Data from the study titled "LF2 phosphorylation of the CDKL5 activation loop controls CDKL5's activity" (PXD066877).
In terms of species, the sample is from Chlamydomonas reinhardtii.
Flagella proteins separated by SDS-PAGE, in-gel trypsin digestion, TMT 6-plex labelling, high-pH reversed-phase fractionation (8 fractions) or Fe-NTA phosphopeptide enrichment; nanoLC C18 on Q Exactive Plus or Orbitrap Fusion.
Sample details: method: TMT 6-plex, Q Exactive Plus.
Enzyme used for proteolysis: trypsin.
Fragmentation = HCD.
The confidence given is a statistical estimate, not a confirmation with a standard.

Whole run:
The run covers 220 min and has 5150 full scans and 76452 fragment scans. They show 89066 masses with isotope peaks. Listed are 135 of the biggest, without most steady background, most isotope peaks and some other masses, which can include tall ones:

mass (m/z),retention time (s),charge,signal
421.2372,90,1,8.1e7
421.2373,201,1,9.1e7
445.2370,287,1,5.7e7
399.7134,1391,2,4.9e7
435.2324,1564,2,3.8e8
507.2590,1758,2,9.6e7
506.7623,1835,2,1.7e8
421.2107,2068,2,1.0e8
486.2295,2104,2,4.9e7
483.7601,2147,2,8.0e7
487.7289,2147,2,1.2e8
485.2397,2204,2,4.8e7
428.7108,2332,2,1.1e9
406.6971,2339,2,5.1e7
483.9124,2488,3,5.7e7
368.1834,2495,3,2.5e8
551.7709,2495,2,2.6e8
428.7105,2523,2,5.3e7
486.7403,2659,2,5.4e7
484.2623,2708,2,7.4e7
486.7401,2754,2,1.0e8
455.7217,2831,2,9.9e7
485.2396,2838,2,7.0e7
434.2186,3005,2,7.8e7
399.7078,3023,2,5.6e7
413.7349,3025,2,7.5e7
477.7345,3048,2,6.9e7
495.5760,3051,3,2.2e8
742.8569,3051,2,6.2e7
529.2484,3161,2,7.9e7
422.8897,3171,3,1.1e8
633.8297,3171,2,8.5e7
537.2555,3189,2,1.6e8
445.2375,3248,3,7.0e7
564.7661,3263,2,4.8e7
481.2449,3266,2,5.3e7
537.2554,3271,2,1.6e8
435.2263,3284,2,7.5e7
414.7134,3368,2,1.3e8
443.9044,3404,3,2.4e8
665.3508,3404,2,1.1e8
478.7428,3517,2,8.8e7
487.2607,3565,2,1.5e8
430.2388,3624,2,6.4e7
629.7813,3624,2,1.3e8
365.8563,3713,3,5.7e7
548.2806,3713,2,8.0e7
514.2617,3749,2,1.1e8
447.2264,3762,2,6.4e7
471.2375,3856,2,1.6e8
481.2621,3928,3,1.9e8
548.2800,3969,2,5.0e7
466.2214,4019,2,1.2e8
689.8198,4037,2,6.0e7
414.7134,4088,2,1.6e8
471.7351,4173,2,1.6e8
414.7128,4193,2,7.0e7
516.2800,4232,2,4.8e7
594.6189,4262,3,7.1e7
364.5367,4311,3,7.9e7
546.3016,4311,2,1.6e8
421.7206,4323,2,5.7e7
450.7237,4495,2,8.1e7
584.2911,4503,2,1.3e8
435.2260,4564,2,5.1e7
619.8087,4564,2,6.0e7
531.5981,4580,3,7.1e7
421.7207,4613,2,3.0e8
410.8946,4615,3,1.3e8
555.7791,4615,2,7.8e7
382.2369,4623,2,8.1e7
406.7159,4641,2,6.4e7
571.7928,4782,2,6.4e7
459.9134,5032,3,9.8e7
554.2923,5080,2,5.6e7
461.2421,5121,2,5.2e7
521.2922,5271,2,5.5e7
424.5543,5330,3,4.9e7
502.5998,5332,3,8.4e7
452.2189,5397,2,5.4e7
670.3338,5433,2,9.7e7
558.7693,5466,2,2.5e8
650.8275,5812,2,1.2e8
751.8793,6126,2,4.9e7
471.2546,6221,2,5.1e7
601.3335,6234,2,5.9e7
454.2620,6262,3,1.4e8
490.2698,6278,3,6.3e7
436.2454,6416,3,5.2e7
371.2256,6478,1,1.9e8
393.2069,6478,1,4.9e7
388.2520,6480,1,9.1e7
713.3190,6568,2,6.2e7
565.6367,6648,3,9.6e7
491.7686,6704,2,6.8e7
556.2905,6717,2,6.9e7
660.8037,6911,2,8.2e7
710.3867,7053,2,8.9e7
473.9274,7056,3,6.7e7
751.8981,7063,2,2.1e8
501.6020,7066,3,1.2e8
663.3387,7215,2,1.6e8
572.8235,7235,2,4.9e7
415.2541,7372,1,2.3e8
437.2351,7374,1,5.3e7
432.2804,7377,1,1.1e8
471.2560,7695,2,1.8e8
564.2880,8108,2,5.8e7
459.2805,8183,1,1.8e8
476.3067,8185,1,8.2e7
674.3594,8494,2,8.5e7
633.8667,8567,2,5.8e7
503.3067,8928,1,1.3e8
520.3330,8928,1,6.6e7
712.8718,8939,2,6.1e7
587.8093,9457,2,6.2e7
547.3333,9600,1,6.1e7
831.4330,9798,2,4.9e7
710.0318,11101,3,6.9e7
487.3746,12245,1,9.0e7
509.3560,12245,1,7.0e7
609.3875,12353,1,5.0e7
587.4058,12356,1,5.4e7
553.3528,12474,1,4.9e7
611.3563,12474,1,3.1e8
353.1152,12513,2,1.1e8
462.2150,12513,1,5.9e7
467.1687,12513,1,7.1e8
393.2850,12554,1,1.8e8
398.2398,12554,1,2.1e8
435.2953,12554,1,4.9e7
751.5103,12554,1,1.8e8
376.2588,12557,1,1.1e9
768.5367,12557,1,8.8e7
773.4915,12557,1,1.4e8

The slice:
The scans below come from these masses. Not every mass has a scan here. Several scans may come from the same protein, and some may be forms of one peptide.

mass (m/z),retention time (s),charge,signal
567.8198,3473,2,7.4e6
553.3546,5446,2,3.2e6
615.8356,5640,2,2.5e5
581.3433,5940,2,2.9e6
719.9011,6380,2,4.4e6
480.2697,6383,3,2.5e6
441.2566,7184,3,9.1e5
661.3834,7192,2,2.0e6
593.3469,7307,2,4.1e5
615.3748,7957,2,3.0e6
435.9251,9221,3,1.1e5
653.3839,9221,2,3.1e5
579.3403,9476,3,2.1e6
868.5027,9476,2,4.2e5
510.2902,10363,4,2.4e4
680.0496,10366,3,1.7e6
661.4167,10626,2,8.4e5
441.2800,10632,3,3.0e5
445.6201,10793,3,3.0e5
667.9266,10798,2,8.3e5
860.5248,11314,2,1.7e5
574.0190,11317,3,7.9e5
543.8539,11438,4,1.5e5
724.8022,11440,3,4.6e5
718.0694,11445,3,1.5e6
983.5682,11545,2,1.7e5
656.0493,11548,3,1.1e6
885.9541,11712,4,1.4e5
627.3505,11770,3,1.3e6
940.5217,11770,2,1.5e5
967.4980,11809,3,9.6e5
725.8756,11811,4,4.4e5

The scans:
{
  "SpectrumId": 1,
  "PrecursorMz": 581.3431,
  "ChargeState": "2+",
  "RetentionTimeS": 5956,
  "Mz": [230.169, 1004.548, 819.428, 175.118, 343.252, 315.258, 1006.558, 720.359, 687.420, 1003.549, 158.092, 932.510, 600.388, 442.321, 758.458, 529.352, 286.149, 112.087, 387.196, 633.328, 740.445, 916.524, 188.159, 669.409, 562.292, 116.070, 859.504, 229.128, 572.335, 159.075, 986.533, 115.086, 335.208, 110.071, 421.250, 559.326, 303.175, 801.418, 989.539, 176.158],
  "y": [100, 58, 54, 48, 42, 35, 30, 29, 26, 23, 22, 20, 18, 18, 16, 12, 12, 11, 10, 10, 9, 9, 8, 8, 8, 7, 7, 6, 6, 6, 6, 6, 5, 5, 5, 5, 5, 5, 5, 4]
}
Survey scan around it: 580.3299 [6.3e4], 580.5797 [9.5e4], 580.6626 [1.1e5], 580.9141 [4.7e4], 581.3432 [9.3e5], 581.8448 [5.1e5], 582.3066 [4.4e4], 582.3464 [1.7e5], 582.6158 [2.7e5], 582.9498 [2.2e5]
Ion assignments:
ion	m/z
immonium R-17	112.087
y1-17	158.092
internal SA	159.075
y1	175.118
y2-17	229.128
tag ion	230.169
y3-17	286.149
y3	303.175
a1	315.258
b1	343.252
y4-17	387.196
b2	442.321
b3	529.352
y6	562.292
p-18(2+)	572.335
b4	600.388
y7	633.328
b5-18	669.409
b5	687.420
y8	720.359
b6-18	740.445
b6	758.458
y9-18	801.418
y9	819.428
b7	859.504
b8	916.524
Proposed peptides:
1. [TMT6plex]-IVSASATGAR | confident, 99%
Protein: Uncharacterized protein (CHLRE_09g392867v5, A0A2K3DCH9)

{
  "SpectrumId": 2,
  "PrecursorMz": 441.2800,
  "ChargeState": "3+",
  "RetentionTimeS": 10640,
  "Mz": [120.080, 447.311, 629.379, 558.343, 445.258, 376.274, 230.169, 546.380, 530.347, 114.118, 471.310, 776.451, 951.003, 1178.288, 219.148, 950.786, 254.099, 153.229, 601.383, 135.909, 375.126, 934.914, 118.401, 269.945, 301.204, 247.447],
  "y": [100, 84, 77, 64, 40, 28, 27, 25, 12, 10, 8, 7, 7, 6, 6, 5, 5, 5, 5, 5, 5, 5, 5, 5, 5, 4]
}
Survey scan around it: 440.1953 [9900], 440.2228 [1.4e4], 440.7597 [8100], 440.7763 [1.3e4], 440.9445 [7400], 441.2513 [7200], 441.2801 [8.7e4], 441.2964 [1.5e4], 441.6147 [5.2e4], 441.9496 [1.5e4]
Ion assignments:
ion	m/z
immonium F	120.080
tag ion	230.169
b1	301.204
y1	376.274
b3	445.258
y2	447.311
a4	530.347
y3	546.380
b4	558.343
a5	601.383
b5	629.379
b6	776.451
Proposed peptides:
1. [TMT6plex]-AGSLAFVAK[TMT6plex] | confident, 99%
Protein: Uncharacterized protein (CHLRE_09g392867v5, A0A2K3DCH9)

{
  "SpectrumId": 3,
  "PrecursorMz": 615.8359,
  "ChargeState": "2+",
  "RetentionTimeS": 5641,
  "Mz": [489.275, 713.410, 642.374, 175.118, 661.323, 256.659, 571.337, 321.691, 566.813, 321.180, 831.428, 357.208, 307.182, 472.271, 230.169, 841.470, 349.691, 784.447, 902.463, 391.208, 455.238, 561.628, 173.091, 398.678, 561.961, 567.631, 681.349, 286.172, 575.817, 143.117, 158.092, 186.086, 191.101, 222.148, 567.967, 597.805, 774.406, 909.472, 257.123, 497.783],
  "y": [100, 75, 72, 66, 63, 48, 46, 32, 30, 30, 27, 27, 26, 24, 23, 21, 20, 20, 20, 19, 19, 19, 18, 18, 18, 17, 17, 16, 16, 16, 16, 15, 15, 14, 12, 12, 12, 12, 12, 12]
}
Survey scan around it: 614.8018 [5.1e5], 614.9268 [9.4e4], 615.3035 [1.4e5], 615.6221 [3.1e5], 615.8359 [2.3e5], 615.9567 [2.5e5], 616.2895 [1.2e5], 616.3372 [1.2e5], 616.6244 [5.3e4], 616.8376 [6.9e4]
Ion assignments:
ion	m/z
y2-18	173.091
y2	191.101
tag ion	230.169
internal AGQ	257.123
b2-17	455.238
b2	472.271
b3	571.337
b4	642.374
b5	713.410
b6	784.447
b7	841.470
Proposed peptides:
1. [TMT6plex]-QNVAAAGQATA | confident, 99%
Protein: Uncharacterized protein (CHLRE_09g392867v5, A0A2K3DCH9)

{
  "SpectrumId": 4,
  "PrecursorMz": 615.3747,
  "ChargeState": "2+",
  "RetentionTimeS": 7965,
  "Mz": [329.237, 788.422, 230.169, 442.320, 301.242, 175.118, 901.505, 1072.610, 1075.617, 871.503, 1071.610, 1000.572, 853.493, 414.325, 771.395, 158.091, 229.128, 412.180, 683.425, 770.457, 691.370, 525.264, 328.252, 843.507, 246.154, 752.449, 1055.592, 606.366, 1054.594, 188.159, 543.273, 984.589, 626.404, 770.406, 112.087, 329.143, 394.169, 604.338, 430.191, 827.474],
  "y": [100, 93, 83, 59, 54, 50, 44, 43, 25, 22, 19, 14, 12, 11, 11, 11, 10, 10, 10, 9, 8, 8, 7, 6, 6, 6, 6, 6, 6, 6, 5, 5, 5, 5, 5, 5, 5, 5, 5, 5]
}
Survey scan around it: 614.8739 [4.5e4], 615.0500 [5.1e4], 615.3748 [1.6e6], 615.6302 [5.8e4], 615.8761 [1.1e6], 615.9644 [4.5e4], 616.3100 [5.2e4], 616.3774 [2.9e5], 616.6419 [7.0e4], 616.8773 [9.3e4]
Ion assignments:
ion	m/z
immonium R-17	112.087
y1-17	158.091
y1	175.118
y2-17	229.128
tag ion	230.169
y2	246.154
a1	301.242
internal PSGS	329.143
b1	329.237
a2	414.325
internal PSGST	430.191
b2	442.320
internal PSGSTI	543.273
y6	604.338
p-18(2+)	606.366
b4	626.404
b5	683.425
y7	691.370
b6-18	752.449
y8-18	770.406
b6	770.457
y8-17	771.395
y8	788.422
a7	843.507
b7-18	853.493
b7	871.503
y9	901.505
b8	984.589
Proposed peptides:
1. [TMT6plex]-VIPSGSTIAR | confident, 99%
Protein: Uncharacterized protein (CHLRE_09g392867v5, A0A2K3DCH9)

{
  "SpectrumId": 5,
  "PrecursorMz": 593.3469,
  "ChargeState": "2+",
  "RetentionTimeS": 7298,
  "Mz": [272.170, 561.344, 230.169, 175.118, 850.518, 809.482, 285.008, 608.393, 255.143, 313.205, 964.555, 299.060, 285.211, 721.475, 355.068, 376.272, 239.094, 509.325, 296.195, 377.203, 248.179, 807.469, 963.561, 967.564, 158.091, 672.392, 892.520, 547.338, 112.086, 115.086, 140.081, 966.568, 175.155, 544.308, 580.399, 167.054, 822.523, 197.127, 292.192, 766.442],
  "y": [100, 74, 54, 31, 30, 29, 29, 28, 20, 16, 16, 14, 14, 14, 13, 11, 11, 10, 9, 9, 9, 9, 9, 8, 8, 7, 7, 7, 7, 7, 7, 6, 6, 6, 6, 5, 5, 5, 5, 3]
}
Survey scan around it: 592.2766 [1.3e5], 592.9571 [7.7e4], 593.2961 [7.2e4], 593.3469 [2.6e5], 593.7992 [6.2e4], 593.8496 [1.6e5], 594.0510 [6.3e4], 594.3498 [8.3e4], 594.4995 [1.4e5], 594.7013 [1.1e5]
Ion assignments:
ion	m/z
immonium R-17	112.086
y1-17	158.091
y1	175.118
tag ion	230.169
y2-17	255.143
y2	272.170
internal PVV	296.195
b1	377.203
b3-64	509.325
p-64(2+)	561.344
b4-64	608.393
b4	672.392
b5-64	721.475
y7	809.482
b6-64	850.518
Proposed peptides:
1. [TMT6plex]-M[Oxidation]PVVIEPR | confident, 99%
Protein: Uncharacterized protein (CHLRE_09g392867v5, A0A2K3DCH9)

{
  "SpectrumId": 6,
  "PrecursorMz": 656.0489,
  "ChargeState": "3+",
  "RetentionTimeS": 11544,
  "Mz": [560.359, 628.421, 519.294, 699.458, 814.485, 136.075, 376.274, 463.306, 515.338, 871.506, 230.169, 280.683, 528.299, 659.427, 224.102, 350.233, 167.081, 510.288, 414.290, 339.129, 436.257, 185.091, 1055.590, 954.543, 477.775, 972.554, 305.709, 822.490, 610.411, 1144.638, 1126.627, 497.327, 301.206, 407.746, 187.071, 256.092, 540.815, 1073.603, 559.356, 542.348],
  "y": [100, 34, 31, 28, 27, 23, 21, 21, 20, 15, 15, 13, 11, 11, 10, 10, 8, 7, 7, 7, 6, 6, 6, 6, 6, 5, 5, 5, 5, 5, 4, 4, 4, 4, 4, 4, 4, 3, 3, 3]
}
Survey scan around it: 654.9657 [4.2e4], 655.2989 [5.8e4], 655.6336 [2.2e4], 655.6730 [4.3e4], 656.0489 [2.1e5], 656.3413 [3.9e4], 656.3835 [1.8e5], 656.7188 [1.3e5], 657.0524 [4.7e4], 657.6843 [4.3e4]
Ion assignments:
ion	m/z
immonium Y	136.075
internal PS-18	167.081
internal PS	185.091
internal AD	187.071
tag ion	230.169
y3(2+)	280.683
b1	301.206
y1	376.274
b2	414.290
y2	463.306
b3-18	497.327
b3	515.338
y3-18	542.348
y3	560.359
b4-18	610.411
b4	628.421
y4	659.427
b5	699.458
b6	814.485
y5	822.490
b7	871.506
b8-18	954.543
b8	972.554
b9-18	1055.590
b9	1073.603
b10-18	1126.627
b10	1144.638
Proposed peptides:
1. [TMT6plex]-ALTLADGTTAYVPSK[TMT6plex] | confident, 99%
Protein: Uncharacterized protein (CHLRE_09g392867v5, A0A2K3DCH9)

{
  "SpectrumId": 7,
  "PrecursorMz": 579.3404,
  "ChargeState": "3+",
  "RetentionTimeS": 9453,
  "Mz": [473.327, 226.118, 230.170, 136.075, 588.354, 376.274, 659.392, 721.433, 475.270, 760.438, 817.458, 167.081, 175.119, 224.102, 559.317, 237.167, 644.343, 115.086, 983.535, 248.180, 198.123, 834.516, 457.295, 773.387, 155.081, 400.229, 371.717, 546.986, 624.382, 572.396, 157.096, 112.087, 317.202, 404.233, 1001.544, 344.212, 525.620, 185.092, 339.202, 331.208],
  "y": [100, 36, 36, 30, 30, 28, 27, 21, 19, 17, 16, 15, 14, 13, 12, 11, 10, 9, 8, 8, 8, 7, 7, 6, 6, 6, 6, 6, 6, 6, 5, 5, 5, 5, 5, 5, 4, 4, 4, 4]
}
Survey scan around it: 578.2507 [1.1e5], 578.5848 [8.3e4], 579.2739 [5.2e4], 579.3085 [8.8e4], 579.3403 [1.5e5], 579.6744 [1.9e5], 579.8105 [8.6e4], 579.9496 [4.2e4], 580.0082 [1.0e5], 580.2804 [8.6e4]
Ion assignments:
ion	m/z
immonium Y	136.075
internal GP	155.081
internal PS-28	157.096
internal PS-18	167.081
internal PS	185.092
tag ion	230.170
y2(2+)	237.167
b1	317.202
y1	376.274
b2	404.233
y2	473.327
b3	475.270
y3	572.396
b4	588.354
b5	659.392
b6	760.438
b7	817.458
b9-18	983.535
b9	1001.544
Proposed peptides:
1. [TMT6plex]-SSALATGPSYVPK[TMT6plex] | confident, 99%
Protein: Uncharacterized protein (CHLRE_09g392867v5, A0A2K3DCH9)

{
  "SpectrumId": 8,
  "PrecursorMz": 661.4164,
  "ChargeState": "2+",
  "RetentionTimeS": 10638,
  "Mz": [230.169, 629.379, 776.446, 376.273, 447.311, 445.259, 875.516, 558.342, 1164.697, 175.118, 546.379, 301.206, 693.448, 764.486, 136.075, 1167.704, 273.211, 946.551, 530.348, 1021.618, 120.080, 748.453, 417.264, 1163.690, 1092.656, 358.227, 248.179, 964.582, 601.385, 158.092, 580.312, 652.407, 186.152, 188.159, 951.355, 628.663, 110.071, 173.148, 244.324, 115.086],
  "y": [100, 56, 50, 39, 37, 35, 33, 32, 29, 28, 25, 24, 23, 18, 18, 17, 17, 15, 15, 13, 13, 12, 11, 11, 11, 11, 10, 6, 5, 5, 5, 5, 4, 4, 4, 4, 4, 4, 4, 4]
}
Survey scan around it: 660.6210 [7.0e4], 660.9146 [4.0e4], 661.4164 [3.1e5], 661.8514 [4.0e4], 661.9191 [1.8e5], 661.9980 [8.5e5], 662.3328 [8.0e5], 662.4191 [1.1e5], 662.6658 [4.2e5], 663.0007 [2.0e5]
The same neutral mass as scan 2, at another charge and at about the same time. The peaks in common include scan 2's b1, b3, b4, b5, b6, y1, y2 and y3.
Ion assignments:
ion	m/z
immonium F	120.080
tag ion	230.169
a1	273.211
b1	301.206
b2	358.227
y1	376.273
a3	417.264
b3	445.259
y2	447.311
a4	530.348
y3	546.379
b4	558.342
a5	601.385
b5	629.379
p-18(2+)	652.407
y4	693.448
a6	748.453
y5	764.486
b6	776.446
b7	875.516
b8	946.551
y8	1021.618
Proposed peptides:
1. [TMT6plex]-AGSLAFVAK[TMT6plex] | confident, 99%
Protein: Uncharacterized protein (CHLRE_09g392867v5, A0A2K3DCH9)

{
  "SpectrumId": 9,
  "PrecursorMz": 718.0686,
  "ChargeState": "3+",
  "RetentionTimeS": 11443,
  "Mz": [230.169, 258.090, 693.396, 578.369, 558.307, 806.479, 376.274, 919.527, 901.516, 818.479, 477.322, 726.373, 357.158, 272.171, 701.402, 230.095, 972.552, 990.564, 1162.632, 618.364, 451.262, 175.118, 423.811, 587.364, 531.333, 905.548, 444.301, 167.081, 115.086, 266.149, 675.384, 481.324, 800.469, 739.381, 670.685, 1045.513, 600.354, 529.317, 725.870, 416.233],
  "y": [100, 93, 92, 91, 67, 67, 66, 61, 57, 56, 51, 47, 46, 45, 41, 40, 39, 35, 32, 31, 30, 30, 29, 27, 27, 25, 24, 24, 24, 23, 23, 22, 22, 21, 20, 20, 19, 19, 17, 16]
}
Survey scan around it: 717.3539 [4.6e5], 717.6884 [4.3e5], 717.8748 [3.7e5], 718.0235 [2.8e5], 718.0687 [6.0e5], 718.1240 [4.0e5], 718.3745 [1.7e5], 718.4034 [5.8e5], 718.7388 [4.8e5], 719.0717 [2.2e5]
Ion assignments:
ion	m/z
internal PC[Carbamidomethyl]-28	230.095
tag ion	230.169
internal PC[Carbamidomethyl]	258.090
internal PC[Carbamidomethyl]V	357.158
y1	376.274
b2	444.301
y2	477.322
b3	531.333
y3	578.369
b4-18	600.354
b4	618.364
y4-18	675.384
y4	693.396
b5-18	701.402
b6-18	800.469
y5	806.479
b6	818.479
b7-18	901.516
y6	905.548
b7	919.527
b8-18	972.552
b8	990.564
y8	1162.632
Proposed peptides:
1. [TMT6plex]-TISSTVTAPC[Carbamidomethyl]VLDTTK[TMT6plex] | confident, 99%
Protein: Uncharacterized protein (CHLRE_09g392867v5, A0A2K3DCH9)

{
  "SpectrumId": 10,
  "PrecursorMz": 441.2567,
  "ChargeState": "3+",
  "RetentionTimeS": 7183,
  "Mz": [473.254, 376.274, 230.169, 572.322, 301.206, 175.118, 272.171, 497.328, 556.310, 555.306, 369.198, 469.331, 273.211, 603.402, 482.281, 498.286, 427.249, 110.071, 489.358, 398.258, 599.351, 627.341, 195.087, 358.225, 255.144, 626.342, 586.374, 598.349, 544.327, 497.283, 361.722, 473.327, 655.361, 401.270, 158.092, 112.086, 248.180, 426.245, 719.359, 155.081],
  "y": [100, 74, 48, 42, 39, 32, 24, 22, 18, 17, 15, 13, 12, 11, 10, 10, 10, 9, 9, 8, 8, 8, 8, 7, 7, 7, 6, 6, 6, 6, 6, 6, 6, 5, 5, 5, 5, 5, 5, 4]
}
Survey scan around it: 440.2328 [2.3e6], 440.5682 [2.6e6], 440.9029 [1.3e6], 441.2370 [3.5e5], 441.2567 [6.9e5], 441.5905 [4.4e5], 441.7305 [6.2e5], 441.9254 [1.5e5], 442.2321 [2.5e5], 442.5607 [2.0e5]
Ion assignments:
ion	m/z
tag ion	230.169
a1	273.211
b1	301.206
b2	358.225
y1	376.274
b3	473.254
y2	489.358
a4	544.327
b4	572.322
y3-17	586.374
y3	603.402
b5-64	655.361
b5	719.359
Proposed peptides:
1. [TMT6plex]-AGDVM[Oxidation]NIK[TMT6plex] | confident, 99%
Protein: Uncharacterized protein (CHLRE_09g392867v5, A0A2K3DCH9)

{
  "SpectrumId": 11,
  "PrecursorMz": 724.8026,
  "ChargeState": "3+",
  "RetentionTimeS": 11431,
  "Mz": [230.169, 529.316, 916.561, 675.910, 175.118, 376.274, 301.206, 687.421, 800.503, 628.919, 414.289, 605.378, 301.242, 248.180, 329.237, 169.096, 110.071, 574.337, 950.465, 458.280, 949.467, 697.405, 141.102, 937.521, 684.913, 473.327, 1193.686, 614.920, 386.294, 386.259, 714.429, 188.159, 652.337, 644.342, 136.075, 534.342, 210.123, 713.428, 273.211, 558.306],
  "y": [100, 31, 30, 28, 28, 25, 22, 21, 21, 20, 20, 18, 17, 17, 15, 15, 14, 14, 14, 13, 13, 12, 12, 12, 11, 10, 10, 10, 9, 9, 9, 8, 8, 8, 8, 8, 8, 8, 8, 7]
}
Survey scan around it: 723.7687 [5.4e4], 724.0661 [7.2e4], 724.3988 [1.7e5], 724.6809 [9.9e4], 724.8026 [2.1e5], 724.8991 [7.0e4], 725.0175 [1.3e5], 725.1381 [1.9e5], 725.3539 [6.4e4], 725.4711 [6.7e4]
Ion assignments:
ion	m/z
tag ion	230.169
a1	301.242
b1	329.237
y1	376.274
b2	386.259
y3	534.342
b4	574.337
y4	605.378
b8(2+)	628.919
b5	687.421
b6	800.503
y7	916.561
Proposed peptides:
1. [TMT6plex]-VGSTLIVK[TMT6plex]PTIASAK[TMT6plex] | confident, 99%
Protein: Uncharacterized protein (CHLRE_09g392867v5, A0A2K3DCH9)

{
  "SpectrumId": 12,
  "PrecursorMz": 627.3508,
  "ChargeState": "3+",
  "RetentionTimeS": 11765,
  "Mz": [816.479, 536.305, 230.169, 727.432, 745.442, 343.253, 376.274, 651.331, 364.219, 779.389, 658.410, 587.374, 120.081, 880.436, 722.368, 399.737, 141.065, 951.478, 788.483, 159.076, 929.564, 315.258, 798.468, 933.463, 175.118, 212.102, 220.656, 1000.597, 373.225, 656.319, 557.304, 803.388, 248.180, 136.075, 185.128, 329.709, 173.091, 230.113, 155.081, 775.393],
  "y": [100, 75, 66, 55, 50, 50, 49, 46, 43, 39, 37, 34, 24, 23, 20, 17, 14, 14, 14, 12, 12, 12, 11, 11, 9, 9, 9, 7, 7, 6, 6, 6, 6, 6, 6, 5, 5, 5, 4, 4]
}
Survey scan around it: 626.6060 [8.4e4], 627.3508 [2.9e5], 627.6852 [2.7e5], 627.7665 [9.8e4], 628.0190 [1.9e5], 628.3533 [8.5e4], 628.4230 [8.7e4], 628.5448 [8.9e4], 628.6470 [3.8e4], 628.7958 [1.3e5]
Ion assignments:
ion	m/z
immonium F	120.081
internal AS-18	141.065
internal AT-18	155.081
internal AS	159.076
internal AT	173.091
internal AL	185.128
internal ASA-18	212.102
internal ASA	230.113
tag ion	230.169
a1	315.258
b1	343.253
y1	376.274
y2	536.305
b3	587.374
y3	651.331
b4	658.410
y4	722.368
b5-18	727.432
b5	745.442
y5	779.389
a6	788.483
b6-18	798.468
b6	816.479
y6	880.436
b7	929.564
y7-18	933.463
y7	951.478
b8	1000.597
Proposed peptides:
1. [TMT6plex]-LPFASALATGADC[Carbamidomethyl]K[TMT6plex] | confident, 99%
Protein: Uncharacterized protein (CHLRE_09g392867v5, A0A2K3DCH9)

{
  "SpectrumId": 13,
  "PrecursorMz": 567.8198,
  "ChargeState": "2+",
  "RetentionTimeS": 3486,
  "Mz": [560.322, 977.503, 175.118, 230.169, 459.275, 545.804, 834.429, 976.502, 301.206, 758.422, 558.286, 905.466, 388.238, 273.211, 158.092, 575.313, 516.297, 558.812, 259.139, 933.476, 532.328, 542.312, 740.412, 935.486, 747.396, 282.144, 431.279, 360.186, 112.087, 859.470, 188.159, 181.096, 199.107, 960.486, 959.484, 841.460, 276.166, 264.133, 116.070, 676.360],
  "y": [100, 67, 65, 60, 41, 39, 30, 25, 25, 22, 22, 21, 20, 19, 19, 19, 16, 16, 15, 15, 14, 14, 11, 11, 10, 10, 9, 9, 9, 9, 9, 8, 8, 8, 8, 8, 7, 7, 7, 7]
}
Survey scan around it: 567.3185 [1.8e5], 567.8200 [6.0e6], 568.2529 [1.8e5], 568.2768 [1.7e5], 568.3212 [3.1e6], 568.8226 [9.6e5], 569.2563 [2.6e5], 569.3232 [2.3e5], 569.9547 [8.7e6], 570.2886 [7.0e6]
Ion assignments:
ion	m/z
immonium R-17	112.087
y1-17	158.092
y1	175.118
internal TP-18	181.096
internal TP	199.107
tag ion	230.169
y2-17	259.139
a1	273.211
y2	276.166
b1	301.206
y3-17	360.186
b2	388.238
a3	431.279
b3	459.275
a4	532.328
b4-18	542.312
y5-17	558.286
p-18(2+)	558.812
b4	560.322
y5	575.313
y6	676.360
b6-18	740.412
y7	747.396
b6	758.422
y8	834.429
b7-18	841.460
b7	859.470
Proposed peptides:
1. [TMT6plex]-ASATPTTTR | confident, 99%
Protein: Uncharacterized protein (CHLRE_09g392867v5, A0A2K3DCH9)

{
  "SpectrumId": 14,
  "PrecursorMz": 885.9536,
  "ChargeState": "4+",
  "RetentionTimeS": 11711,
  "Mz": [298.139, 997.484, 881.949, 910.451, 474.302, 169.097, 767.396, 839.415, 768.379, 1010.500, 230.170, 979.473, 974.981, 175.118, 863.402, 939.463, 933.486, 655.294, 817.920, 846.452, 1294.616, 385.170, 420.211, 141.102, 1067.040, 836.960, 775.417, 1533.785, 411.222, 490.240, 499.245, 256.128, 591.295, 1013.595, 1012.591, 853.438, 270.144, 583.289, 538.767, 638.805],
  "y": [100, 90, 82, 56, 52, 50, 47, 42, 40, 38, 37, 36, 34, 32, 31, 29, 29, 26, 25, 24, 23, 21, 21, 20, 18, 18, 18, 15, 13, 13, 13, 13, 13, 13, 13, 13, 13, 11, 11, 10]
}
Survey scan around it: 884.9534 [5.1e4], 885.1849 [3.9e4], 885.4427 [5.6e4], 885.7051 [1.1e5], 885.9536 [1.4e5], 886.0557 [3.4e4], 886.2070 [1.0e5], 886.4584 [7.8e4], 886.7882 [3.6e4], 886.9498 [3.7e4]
Ion assignments:
ion	m/z
internal PA-28	141.102
internal PA	169.097
y1	175.118
tag ion	230.170
internal ASP	256.128
internal ATP	270.144
internal PAE	298.139
internal SPAE	385.170
internal PAEI	411.222
y4	474.302
b3-64	591.295
b3	655.294
y11(2+)	767.396
b4	768.379
b5-64	775.417
y12(2+)	817.920
b5	839.415
b6-64	846.452
y13(2+)	853.438
y7	863.402
y14(2+)	881.949
b6	910.451
b7-64	933.486
y15(2+)	939.463
y16(2+)	974.981
b7-18	979.473
b7	997.484
y17(2+)	1010.500
y18(2+)	1067.040
b10	1294.616
y11	1533.785
Proposed peptides:
1. [TMT6plex]-M[Oxidation]YDLAASPAEILAADGATPTK[TMT6plex]DNC[Carbamidomethyl]DSVIR with an M+1 precursor | confident, 99%
Protein: Uncharacterized protein (CHLRE_09g392867v5, A0A2K3DCH9)

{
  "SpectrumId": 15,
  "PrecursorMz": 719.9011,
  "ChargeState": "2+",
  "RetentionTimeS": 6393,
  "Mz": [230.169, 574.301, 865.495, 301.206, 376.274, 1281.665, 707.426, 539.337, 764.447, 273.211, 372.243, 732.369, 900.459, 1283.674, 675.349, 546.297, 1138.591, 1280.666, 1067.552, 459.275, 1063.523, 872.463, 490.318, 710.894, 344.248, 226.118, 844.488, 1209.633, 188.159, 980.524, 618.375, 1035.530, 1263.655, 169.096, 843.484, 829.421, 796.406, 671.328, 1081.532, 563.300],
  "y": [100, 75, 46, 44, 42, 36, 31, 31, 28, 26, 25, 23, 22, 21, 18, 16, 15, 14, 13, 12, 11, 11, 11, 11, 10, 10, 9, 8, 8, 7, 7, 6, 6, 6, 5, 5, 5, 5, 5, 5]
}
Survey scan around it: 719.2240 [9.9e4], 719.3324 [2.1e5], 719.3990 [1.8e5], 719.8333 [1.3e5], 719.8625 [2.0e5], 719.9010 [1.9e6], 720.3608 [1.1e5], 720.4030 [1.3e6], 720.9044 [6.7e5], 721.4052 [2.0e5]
Ion assignments:
ion	m/z
internal PA	169.096
internal GPA	226.118
tag ion	230.169
a1	273.211
b1	301.206
a2	344.248
b2	372.243
y1	376.274
b3	459.275
y2	539.337
b4	574.301
b5	675.349
y4	707.426
p-18(2+)	710.894
b6	732.369
y5	764.447
b7	829.421
y6	865.495
a8	872.463
b8	900.459
y7	980.524
a9	1035.530
b9	1063.523
y8	1067.552
y9	1138.591
Proposed peptides:
1. [TMT6plex]-AASDTGPAYK[TMT6plex] | confident, 99%
Protein: Uncharacterized protein (CHLRE_09g392867v5, A0A2K3DCH9)

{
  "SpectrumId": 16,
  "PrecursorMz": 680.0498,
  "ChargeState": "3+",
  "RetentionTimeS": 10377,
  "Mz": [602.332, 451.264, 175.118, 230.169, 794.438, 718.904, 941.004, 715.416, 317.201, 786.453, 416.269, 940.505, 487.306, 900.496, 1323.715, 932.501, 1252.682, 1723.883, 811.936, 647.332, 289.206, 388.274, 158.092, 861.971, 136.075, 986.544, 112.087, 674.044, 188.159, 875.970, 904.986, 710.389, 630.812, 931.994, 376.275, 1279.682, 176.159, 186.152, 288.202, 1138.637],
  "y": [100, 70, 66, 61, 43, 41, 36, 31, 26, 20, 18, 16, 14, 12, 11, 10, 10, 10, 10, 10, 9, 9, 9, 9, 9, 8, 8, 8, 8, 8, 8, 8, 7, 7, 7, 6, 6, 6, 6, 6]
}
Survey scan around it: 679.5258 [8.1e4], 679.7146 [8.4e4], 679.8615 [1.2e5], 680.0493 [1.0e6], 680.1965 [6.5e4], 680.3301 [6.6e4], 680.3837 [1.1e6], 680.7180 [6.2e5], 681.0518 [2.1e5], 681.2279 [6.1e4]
Ion assignments:
ion	m/z
immonium R-17	112.087
immonium Y	136.075
y1-17	158.092
y1	175.118
tag ion	230.169
y2	288.202
a1	289.206
b1	317.201
a2	388.274
b2	416.269
y3	451.264
b3	487.306
b4	602.332
p-18(3+)	674.044
y10-17(2+)	710.389
b5	715.416
y10(2+)	718.904
b6	786.453
b11(2+)	794.438
y12(2+)	811.936
b12(2+)	875.970
b7	900.496
y7	1138.637
y8	1252.682
y9	1323.715
Proposed peptides:
1. [TMT6plex]-SVADLANTNK[TMT6plex]DYLR | confident, 99%
Protein: Uncharacterized protein (CHLRE_09g392867v5, A0A2K3DCH9)

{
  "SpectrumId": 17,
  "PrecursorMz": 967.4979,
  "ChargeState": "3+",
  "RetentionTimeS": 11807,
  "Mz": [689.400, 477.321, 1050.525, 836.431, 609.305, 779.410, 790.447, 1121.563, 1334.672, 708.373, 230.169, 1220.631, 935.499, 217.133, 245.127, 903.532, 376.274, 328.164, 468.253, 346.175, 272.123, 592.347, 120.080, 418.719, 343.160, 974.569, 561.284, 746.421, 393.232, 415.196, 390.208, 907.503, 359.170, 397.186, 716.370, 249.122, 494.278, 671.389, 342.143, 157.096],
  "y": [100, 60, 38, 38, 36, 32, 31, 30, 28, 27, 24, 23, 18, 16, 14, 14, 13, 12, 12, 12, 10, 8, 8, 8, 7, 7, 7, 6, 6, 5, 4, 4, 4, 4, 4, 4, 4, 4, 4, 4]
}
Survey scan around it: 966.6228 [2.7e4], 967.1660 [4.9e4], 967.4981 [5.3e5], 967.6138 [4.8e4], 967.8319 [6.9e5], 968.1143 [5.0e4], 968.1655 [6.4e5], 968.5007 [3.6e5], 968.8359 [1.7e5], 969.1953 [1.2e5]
Ion assignments:
ion	m/z
immonium F	120.080
internal GV	157.096
internal PF-28	217.133
tag ion	230.169
internal PF	245.127
internal FT	249.122
internal GVD	272.123
internal PFT-18	328.164
internal DVAG	343.160
internal PFT	346.175
internal NPF	359.170
y1	376.274
b1	393.232
y2	477.321
b2	494.278
y3	592.347
b3	609.305
y4-18	671.389
y4	689.400
b4	708.373
b5	779.410
y5	790.447
b6	836.431
y6	903.532
a7	907.503
b7	935.499
y7	974.569
b8	1050.525
b9	1121.563
b10	1220.631
b11	1334.672
Proposed peptides:
1. [TMT6plex]-YTDVAGVDAVNPFTSC[Carbamidomethyl]ALTPDTK[TMT6plex] | confident, 99%
Protein: Uncharacterized protein (CHLRE_09g392867v5, A0A2K3DCH9)

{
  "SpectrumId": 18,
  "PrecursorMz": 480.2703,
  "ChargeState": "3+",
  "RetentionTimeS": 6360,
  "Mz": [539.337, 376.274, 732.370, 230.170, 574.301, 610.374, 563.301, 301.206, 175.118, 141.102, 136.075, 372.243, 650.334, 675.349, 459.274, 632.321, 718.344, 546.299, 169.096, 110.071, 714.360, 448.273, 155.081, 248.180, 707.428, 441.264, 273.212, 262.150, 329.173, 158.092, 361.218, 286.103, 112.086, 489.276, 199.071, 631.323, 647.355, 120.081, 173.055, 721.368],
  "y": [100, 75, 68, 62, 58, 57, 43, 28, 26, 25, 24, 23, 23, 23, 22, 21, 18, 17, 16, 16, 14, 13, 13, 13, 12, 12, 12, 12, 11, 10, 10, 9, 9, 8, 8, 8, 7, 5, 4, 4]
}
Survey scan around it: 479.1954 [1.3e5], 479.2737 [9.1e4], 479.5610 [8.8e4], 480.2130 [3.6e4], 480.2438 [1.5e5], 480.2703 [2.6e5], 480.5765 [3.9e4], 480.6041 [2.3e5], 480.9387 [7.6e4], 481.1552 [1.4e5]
Same neutral mass as scan 15, in a different charge state. Shared peaks include scan 15's b2, b3, b4, b5, b6, y1, y2 and y4.
Ion assignments:
ion	m/z
immonium Y	136.075
internal PA-28	141.102
internal GP	155.081
internal PA	169.096
tag ion	230.170
a1	273.212
b1	301.206
b2	372.243
y1	376.274
b3-18	441.264
b3	459.274
y2	539.337
b4	574.301
y3	610.374
a5	647.355
b5	675.349
y4	707.428
b6-18	714.360
b6	732.370
Proposed peptides:
1. [TMT6plex]-AASDTGPAYK[TMT6plex] | confident, 99%
Protein: Uncharacterized protein (CHLRE_09g392867v5, A0A2K3DCH9)

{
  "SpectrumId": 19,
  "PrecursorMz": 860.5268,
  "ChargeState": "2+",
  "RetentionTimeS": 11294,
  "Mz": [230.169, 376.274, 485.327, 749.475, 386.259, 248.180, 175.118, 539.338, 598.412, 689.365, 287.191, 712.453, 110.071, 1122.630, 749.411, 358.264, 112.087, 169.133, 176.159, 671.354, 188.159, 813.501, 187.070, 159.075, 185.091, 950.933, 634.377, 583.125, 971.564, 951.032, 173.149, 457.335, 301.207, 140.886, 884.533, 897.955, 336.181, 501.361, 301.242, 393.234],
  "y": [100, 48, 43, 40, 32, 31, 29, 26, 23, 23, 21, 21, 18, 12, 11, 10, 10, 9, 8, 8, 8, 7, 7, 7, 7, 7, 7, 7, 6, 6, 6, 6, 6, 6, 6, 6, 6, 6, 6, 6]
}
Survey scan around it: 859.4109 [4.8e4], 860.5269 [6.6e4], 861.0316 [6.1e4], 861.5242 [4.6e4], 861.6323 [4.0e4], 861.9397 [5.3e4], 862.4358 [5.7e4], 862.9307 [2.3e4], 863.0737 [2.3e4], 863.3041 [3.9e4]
Ion assignments:
ion	m/z
internal AS	159.075
internal SP	185.091
tag ion	230.169
b1	287.191
a2	358.264
y1	376.274
b2	386.259
a3	457.335
b3	485.327
y2	539.338
b4	598.412
b5	712.453
y4	749.475
b6	813.501
b7	884.533
b8	971.564
y8	1122.630
Proposed peptides:
1. [TMT6plex]-GVVLNTASPIYK[TMT6plex] | confident, 99%
Protein: Uncharacterized protein (CHLRE_09g392867v5, A0A2K3DCH9)

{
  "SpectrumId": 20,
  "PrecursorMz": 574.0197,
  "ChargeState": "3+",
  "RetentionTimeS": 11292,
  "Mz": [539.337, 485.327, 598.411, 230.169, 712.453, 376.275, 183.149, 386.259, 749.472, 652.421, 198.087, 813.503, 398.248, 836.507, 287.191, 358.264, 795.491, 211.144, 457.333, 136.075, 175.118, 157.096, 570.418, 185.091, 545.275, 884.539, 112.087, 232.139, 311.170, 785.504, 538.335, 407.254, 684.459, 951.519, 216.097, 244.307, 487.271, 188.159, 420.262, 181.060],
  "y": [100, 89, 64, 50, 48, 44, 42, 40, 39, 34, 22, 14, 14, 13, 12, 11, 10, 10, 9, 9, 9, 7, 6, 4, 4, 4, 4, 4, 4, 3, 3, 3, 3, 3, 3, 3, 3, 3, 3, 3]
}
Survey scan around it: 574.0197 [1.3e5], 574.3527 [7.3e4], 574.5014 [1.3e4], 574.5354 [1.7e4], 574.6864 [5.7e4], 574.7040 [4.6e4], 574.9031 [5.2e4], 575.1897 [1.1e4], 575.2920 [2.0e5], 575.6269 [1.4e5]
Same neutral mass as scan 19, in a different charge state and at about the same time. Recurring here: scan 19's b3, b4, b5, b6, b7, y1, y2 and y4.
Ion assignments:
ion	m/z
immonium Y	136.075
internal SP-28	157.096
internal PI-28	183.149
internal SP	185.091
internal NT-18	198.087
internal PI	211.144
internal NT	216.097
tag ion	230.169
b1	287.191
a2	358.264
y1	376.275
b2	386.259
a3	457.333
b3	485.327
y2	539.337
a4	570.418
b4	598.411
y3	652.421
a5	684.459
b5	712.453
y4	749.472
a6	785.504
b6-18	795.491
b6	813.503
y5	836.507
b7	884.539
Proposed peptides:
1. [TMT6plex]-GVVLNTASPIYK[TMT6plex] | confident, 99%
Protein: Uncharacterized protein (CHLRE_09g392867v5, A0A2K3DCH9)

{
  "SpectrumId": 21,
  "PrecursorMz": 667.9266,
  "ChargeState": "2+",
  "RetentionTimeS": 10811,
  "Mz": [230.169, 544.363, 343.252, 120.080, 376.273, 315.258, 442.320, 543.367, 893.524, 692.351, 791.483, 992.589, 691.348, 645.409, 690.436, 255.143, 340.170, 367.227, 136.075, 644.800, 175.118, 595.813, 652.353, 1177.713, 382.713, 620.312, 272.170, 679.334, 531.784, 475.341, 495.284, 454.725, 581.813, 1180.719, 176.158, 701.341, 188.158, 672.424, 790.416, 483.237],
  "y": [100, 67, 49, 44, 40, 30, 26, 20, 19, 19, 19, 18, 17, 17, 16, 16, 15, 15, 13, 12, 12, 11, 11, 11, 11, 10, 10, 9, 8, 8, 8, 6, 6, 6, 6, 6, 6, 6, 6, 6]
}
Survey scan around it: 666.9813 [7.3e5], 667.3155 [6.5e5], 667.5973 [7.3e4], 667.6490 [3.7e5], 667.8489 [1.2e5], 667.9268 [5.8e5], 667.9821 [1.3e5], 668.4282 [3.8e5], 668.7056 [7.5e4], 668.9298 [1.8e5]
Ion assignments:
ion	m/z
immonium F	120.080
tag ion	230.169
a1	315.258
b1	343.252
y1	376.273
b2	442.320
b3	543.367
y3	544.363
y4	645.409
b4-18	672.424
b4	690.436
b5	791.483
y6	893.524
y7	992.589
Proposed peptides:
1. [TMT6plex]-IVTFTPAK[TMT6plex] | confident, 99%
Protein: Uncharacterized protein (CHLRE_09g392867v5, A0A2K3DCH9)

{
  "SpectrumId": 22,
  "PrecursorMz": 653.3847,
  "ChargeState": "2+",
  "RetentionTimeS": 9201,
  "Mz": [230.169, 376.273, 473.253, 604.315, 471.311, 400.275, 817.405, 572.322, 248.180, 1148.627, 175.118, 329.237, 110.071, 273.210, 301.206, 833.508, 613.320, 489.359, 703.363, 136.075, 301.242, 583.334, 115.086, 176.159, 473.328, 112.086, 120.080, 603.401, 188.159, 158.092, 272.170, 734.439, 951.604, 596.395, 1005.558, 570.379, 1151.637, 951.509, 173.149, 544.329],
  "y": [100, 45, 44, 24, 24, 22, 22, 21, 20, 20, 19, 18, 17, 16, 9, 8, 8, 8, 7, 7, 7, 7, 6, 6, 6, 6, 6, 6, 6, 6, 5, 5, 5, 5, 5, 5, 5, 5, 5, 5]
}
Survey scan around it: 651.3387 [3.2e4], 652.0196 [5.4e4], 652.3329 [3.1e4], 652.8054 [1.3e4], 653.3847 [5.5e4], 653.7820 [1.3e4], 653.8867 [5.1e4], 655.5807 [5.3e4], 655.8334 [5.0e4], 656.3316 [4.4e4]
Compared with scan 10, this peptide measures about 15.99 Da lighter. The peaks in common include that scan's b1, b3, b4, y1, y2 and y3. Moved by the same mass: scan 10's b5 to 703.363.
Ion assignments:
ion	m/z
tag ion	230.169
a1	273.210
b1	301.206
y1	376.273
b3	473.253
y2	489.359
a4	544.329
b4	572.322
y3	603.401
b5	703.363
y4	734.439
b6	817.405
y5	833.508
y7	1005.558
Proposed peptides:
1. [TMT6plex]-AGDVMNIK[TMT6plex] | confident, 99%
Protein: Uncharacterized protein (CHLRE_09g392867v5, A0A2K3DCH9)

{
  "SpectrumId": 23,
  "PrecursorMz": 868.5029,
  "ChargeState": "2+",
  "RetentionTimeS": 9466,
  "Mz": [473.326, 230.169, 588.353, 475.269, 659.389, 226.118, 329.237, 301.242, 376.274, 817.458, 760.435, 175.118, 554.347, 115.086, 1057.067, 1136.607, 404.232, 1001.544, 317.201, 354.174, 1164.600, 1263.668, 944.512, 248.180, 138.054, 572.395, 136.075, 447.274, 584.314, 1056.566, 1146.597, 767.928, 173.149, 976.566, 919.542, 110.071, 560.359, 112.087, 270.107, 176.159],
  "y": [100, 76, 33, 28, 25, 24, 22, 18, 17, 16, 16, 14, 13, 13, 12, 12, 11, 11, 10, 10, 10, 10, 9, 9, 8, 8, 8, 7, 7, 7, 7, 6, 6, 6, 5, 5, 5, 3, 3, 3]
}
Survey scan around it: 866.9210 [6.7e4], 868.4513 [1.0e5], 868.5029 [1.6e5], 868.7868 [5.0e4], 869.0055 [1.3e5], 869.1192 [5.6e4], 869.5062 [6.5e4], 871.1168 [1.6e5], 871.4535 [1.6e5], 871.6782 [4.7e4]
Same neutral mass as scan 7, in a different charge state and at about the same time. The peaks in common include scan 7's b4, b5, b6, b7, b9, y1, y2 and y3.
Ion assignments:
ion	m/z
immonium Y	136.075
tag ion	230.169
b1	317.201
y1	376.274
b2	404.232
a3	447.274
y2	473.326
b3	475.269
a4	560.359
y3	572.395
b4	588.353
b5	659.389
b6	760.435
b7	817.458
y6	919.542
y7	976.566
b9	1001.544
a10	1136.607
b10-18	1146.597
b10	1164.600
b11	1263.668
Proposed peptides:
1. [TMT6plex]-SSALATGPSYVPK[TMT6plex] | confident, 99%
Protein: Uncharacterized protein (CHLRE_09g392867v5, A0A2K3DCH9)

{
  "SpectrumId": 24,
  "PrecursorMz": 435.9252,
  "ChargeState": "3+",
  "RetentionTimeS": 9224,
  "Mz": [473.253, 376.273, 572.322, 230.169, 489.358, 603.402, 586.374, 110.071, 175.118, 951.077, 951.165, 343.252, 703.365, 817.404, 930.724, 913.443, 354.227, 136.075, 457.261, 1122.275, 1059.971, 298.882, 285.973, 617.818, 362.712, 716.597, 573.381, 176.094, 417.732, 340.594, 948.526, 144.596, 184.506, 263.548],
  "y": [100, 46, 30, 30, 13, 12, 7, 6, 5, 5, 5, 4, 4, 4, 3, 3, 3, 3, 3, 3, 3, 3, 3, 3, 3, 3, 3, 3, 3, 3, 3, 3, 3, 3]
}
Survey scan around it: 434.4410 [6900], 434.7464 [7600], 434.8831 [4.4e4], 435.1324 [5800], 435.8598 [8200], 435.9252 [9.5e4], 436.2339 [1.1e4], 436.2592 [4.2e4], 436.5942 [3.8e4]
The same neutral mass as scan 22, in a different charge state and at about the same time. The peaks in common include that scan's b3, b4, b5, b6, y1, y2 and y3.
Ion assignments:
ion	m/z
tag ion	230.169
y1	376.273
b3	473.253
y2	489.358
b4	572.322
y3-17	586.374
y3	603.402
b5	703.365
b6	817.404
y6	948.526
Proposed peptides:
1. [TMT6plex]-AGDVMNIK[TMT6plex] | confident, 99%
Protein: Uncharacterized protein (CHLRE_09g392867v5, A0A2K3DCH9)

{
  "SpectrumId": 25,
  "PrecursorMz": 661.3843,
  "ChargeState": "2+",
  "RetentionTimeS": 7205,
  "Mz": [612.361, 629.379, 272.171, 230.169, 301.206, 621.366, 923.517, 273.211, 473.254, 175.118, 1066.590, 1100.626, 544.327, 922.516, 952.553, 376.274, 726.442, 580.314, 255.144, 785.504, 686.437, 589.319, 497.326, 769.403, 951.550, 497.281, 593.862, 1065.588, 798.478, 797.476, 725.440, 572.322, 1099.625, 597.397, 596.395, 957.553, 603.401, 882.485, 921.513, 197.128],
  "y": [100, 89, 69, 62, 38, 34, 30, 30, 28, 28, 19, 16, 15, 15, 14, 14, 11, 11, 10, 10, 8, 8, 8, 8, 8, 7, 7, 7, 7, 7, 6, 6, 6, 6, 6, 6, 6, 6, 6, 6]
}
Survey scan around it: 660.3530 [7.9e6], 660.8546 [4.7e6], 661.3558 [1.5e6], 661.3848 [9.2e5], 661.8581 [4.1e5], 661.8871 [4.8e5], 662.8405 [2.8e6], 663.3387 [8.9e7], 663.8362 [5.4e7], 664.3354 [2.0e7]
The same neutral mass as scan 10, in a different charge state and at about the same time. Recurring here: scan 10's b1, b3, b4, y1 and y3.
Ion assignments:
ion	m/z
tag ion	230.169
a1	273.211
b1	301.206
y1	376.274
b3	473.254
a4	544.327
b4	572.322
y3	603.401
p-64(2+)	629.379
y4-64	686.437
b6-64	769.403
y5-64	785.504
b7-64	882.485
y7-64	957.553
Proposed peptides:
1. [TMT6plex]-AGDVM[Oxidation]NIK[TMT6plex] | confident, 98%
Protein: Uncharacterized protein (CHLRE_09g392867v5, A0A2K3DCH9)

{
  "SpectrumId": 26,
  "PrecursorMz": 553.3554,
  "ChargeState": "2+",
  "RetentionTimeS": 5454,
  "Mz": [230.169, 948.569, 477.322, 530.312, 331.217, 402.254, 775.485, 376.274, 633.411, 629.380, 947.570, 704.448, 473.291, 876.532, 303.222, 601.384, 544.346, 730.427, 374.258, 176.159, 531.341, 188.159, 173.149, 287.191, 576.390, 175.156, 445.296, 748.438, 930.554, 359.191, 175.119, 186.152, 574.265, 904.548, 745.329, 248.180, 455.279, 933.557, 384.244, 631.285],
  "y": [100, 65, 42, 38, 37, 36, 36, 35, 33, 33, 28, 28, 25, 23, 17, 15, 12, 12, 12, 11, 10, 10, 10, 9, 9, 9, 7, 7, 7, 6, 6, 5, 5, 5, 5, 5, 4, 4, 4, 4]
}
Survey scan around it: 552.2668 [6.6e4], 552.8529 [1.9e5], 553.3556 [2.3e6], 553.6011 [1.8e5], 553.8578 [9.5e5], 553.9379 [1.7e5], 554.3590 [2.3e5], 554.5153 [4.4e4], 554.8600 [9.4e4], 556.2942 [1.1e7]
Ion assignments:
ion	m/z
tag ion	230.169
a1	303.222
b1	331.217
a2	374.258
y1	376.274
b2-18	384.244
b2	402.254
a3	445.296
b3-18	455.279
b3	473.291
y2	477.322
b4	530.312
p-18(2+)	544.346
y3	576.390
a5	601.384
b5	629.380
y4	633.411
y5	704.448
b6	730.427
y6	775.485
Proposed peptides:
1. [TMT6plex]-TAAGVTK[TMT6plex] | confident, 99%
Protein: Uncharacterized protein (CHLRE_09g392867v5, A0A2K3DCH9)

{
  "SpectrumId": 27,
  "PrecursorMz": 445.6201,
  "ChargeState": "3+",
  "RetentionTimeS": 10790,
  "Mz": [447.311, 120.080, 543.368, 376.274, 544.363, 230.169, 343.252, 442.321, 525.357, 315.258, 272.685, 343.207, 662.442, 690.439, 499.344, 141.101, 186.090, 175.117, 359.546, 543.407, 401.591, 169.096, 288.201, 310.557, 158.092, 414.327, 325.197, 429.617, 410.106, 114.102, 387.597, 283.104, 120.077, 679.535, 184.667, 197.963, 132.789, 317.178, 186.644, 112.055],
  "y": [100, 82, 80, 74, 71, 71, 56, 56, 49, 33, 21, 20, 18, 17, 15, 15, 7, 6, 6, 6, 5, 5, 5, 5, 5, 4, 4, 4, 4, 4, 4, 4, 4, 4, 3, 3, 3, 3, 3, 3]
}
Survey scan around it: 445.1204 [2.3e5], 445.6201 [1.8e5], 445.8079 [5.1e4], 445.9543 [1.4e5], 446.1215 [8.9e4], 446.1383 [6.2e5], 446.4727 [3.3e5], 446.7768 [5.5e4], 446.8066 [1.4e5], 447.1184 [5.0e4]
Same neutral mass as scan 21, at another charge and at about the same time. Shared peaks include scan 21's b1, b2, b3, b4, y1 and y3.
Ion assignments:
ion	m/z
immonium F	120.080
internal PA-28	141.101
internal PA	169.096
tag ion	230.169
y3(2+)	272.685
a1	315.258
b1	343.252
y1	376.274
a2	414.327
b2	442.321
y2	447.311
b3-18	525.357
b3	543.368
y3	544.363
a4	662.442
b4	690.439
Proposed peptides:
1. [TMT6plex]-IVTFTPAK[TMT6plex] | confident, 99%
Protein: Uncharacterized protein (CHLRE_09g392867v5, A0A2K3DCH9)

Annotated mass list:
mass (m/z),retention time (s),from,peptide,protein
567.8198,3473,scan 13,[TMT6plex]-ASATPTTTR,Uncharacterized protein (A0A2K3DCH9)
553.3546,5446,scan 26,[TMT6plex]-TAAGVTK[TMT6plex],Uncharacterized protein (A0A2K3DCH9)
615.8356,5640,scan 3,[TMT6plex]-QNVAAAGQATA,Uncharacterized protein (A0A2K3DCH9)
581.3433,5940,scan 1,[TMT6plex]-IVSASATGAR,Uncharacterized protein (A0A2K3DCH9)
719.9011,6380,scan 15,[TMT6plex]-AASDTGPAYK[TMT6plex],Uncharacterized protein (A0A2K3DCH9)
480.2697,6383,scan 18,[TMT6plex]-AASDTGPAYK[TMT6plex],Uncharacterized protein (A0A2K3DCH9)
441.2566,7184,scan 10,[TMT6plex]-AGDVM[Oxidation]NIK[TMT6plex],Uncharacterized protein (A0A2K3DCH9)
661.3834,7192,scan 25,[TMT6plex]-AGDVM[Oxidation]NIK[TMT6plex],Uncharacterized protein (A0A2K3DCH9)
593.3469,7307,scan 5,[TMT6plex]-M[Oxidation]PVVIEPR,Uncharacterized protein (A0A2K3DCH9)
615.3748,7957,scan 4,[TMT6plex]-VIPSGSTIAR,Uncharacterized protein (A0A2K3DCH9)
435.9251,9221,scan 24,[TMT6plex]-AGDVMNIK[TMT6plex],Uncharacterized protein (A0A2K3DCH9)
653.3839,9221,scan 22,[TMT6plex]-AGDVMNIK[TMT6plex],Uncharacterized protein (A0A2K3DCH9)
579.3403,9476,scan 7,[TMT6plex]-SSALATGPSYVPK[TMT6plex],Uncharacterized protein (A0A2K3DCH9)
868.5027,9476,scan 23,[TMT6plex]-SSALATGPSYVPK[TMT6plex],Uncharacterized protein (A0A2K3DCH9)
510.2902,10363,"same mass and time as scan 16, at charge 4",[TMT6plex]-SVADLANTNK[TMT6plex]DYLR,Uncharacterized protein (A0A2K3DCH9)
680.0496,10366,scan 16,[TMT6plex]-SVADLANTNK[TMT6plex]DYLR,Uncharacterized protein (A0A2K3DCH9)
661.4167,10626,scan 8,[TMT6plex]-AGSLAFVAK[TMT6plex],Uncharacterized protein (A0A2K3DCH9)
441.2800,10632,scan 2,[TMT6plex]-AGSLAFVAK[TMT6plex],Uncharacterized protein (A0A2K3DCH9)
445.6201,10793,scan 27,[TMT6plex]-IVTFTPAK[TMT6plex],Uncharacterized protein (A0A2K3DCH9)
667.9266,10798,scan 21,[TMT6plex]-IVTFTPAK[TMT6plex],Uncharacterized protein (A0A2K3DCH9)
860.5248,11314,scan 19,[TMT6plex]-GVVLNTASPIYK[TMT6plex],Uncharacterized protein (A0A2K3DCH9)
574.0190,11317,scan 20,[TMT6plex]-GVVLNTASPIYK[TMT6plex],Uncharacterized protein (A0A2K3DCH9)
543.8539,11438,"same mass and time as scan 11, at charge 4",[TMT6plex]-VGSTLIVK[TMT6plex]PTIASAK[TMT6plex],Uncharacterized protein (A0A2K3DCH9)
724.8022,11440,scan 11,[TMT6plex]-VGSTLIVK[TMT6plex]PTIASAK[TMT6plex],Uncharacterized protein (A0A2K3DCH9)
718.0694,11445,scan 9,[TMT6plex]-TISSTVTAPC[Carbamidomethyl]VLDTTK[TMT6plex],Uncharacterized protein (A0A2K3DCH9)
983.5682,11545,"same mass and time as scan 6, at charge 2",[TMT6plex]-ALTLADGTTAYVPSK[TMT6plex],Uncharacterized protein (A0A2K3DCH9)
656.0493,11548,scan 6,[TMT6plex]-ALTLADGTTAYVPSK[TMT6plex],Uncharacterized protein (A0A2K3DCH9)
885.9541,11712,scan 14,[TMT6plex]-M[Oxidation]YDLAASPAEILAADGATPTK[TMT6plex]DNC[Carbamidomethyl]DSVIR with an M+1 precursor,Uncharacterized protein (A0A2K3DCH9)
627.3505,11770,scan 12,[TMT6plex]-LPFASALATGADC[Carbamidomethyl]K[TMT6plex],Uncharacterized protein (A0A2K3DCH9)
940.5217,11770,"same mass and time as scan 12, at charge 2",[TMT6plex]-LPFASALATGADC[Carbamidomethyl]K[TMT6plex],Uncharacterized protein (A0A2K3DCH9)
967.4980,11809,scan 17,[TMT6plex]-YTDVAGVDAVNPFTSC[Carbamidomethyl]ALTPDTK[TMT6plex],Uncharacterized protein (A0A2K3DCH9)
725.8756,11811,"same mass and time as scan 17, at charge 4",[TMT6plex]-YTDVAGVDAVNPFTSC[Carbamidomethyl]ALTPDTK[TMT6plex],Uncharacterized protein (A0A2K3DCH9)

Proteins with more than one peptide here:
- Scans 1, 2, 3, 4, 5, 6, 7, 8, 9, 10, 11, 12, 13, 14, 15, 16, 17, 18, 19, 20, 21, 22, 23, 24, 25, 26 and 27: 19 peptides of Uncharacterized protein (CHLRE_09g392867v5, A0A2K3DCH9). These scans cover residues 2724-2741, 2869-2907, 3026-3033, 3081-3089, 3141-3156, 3186-3210, 3368-3376, 3585-3627, 3695-3701, 3744-3756, 3782-3795, 3845-3859, 4084-4097 and 4379-4389 of its 4389 residues.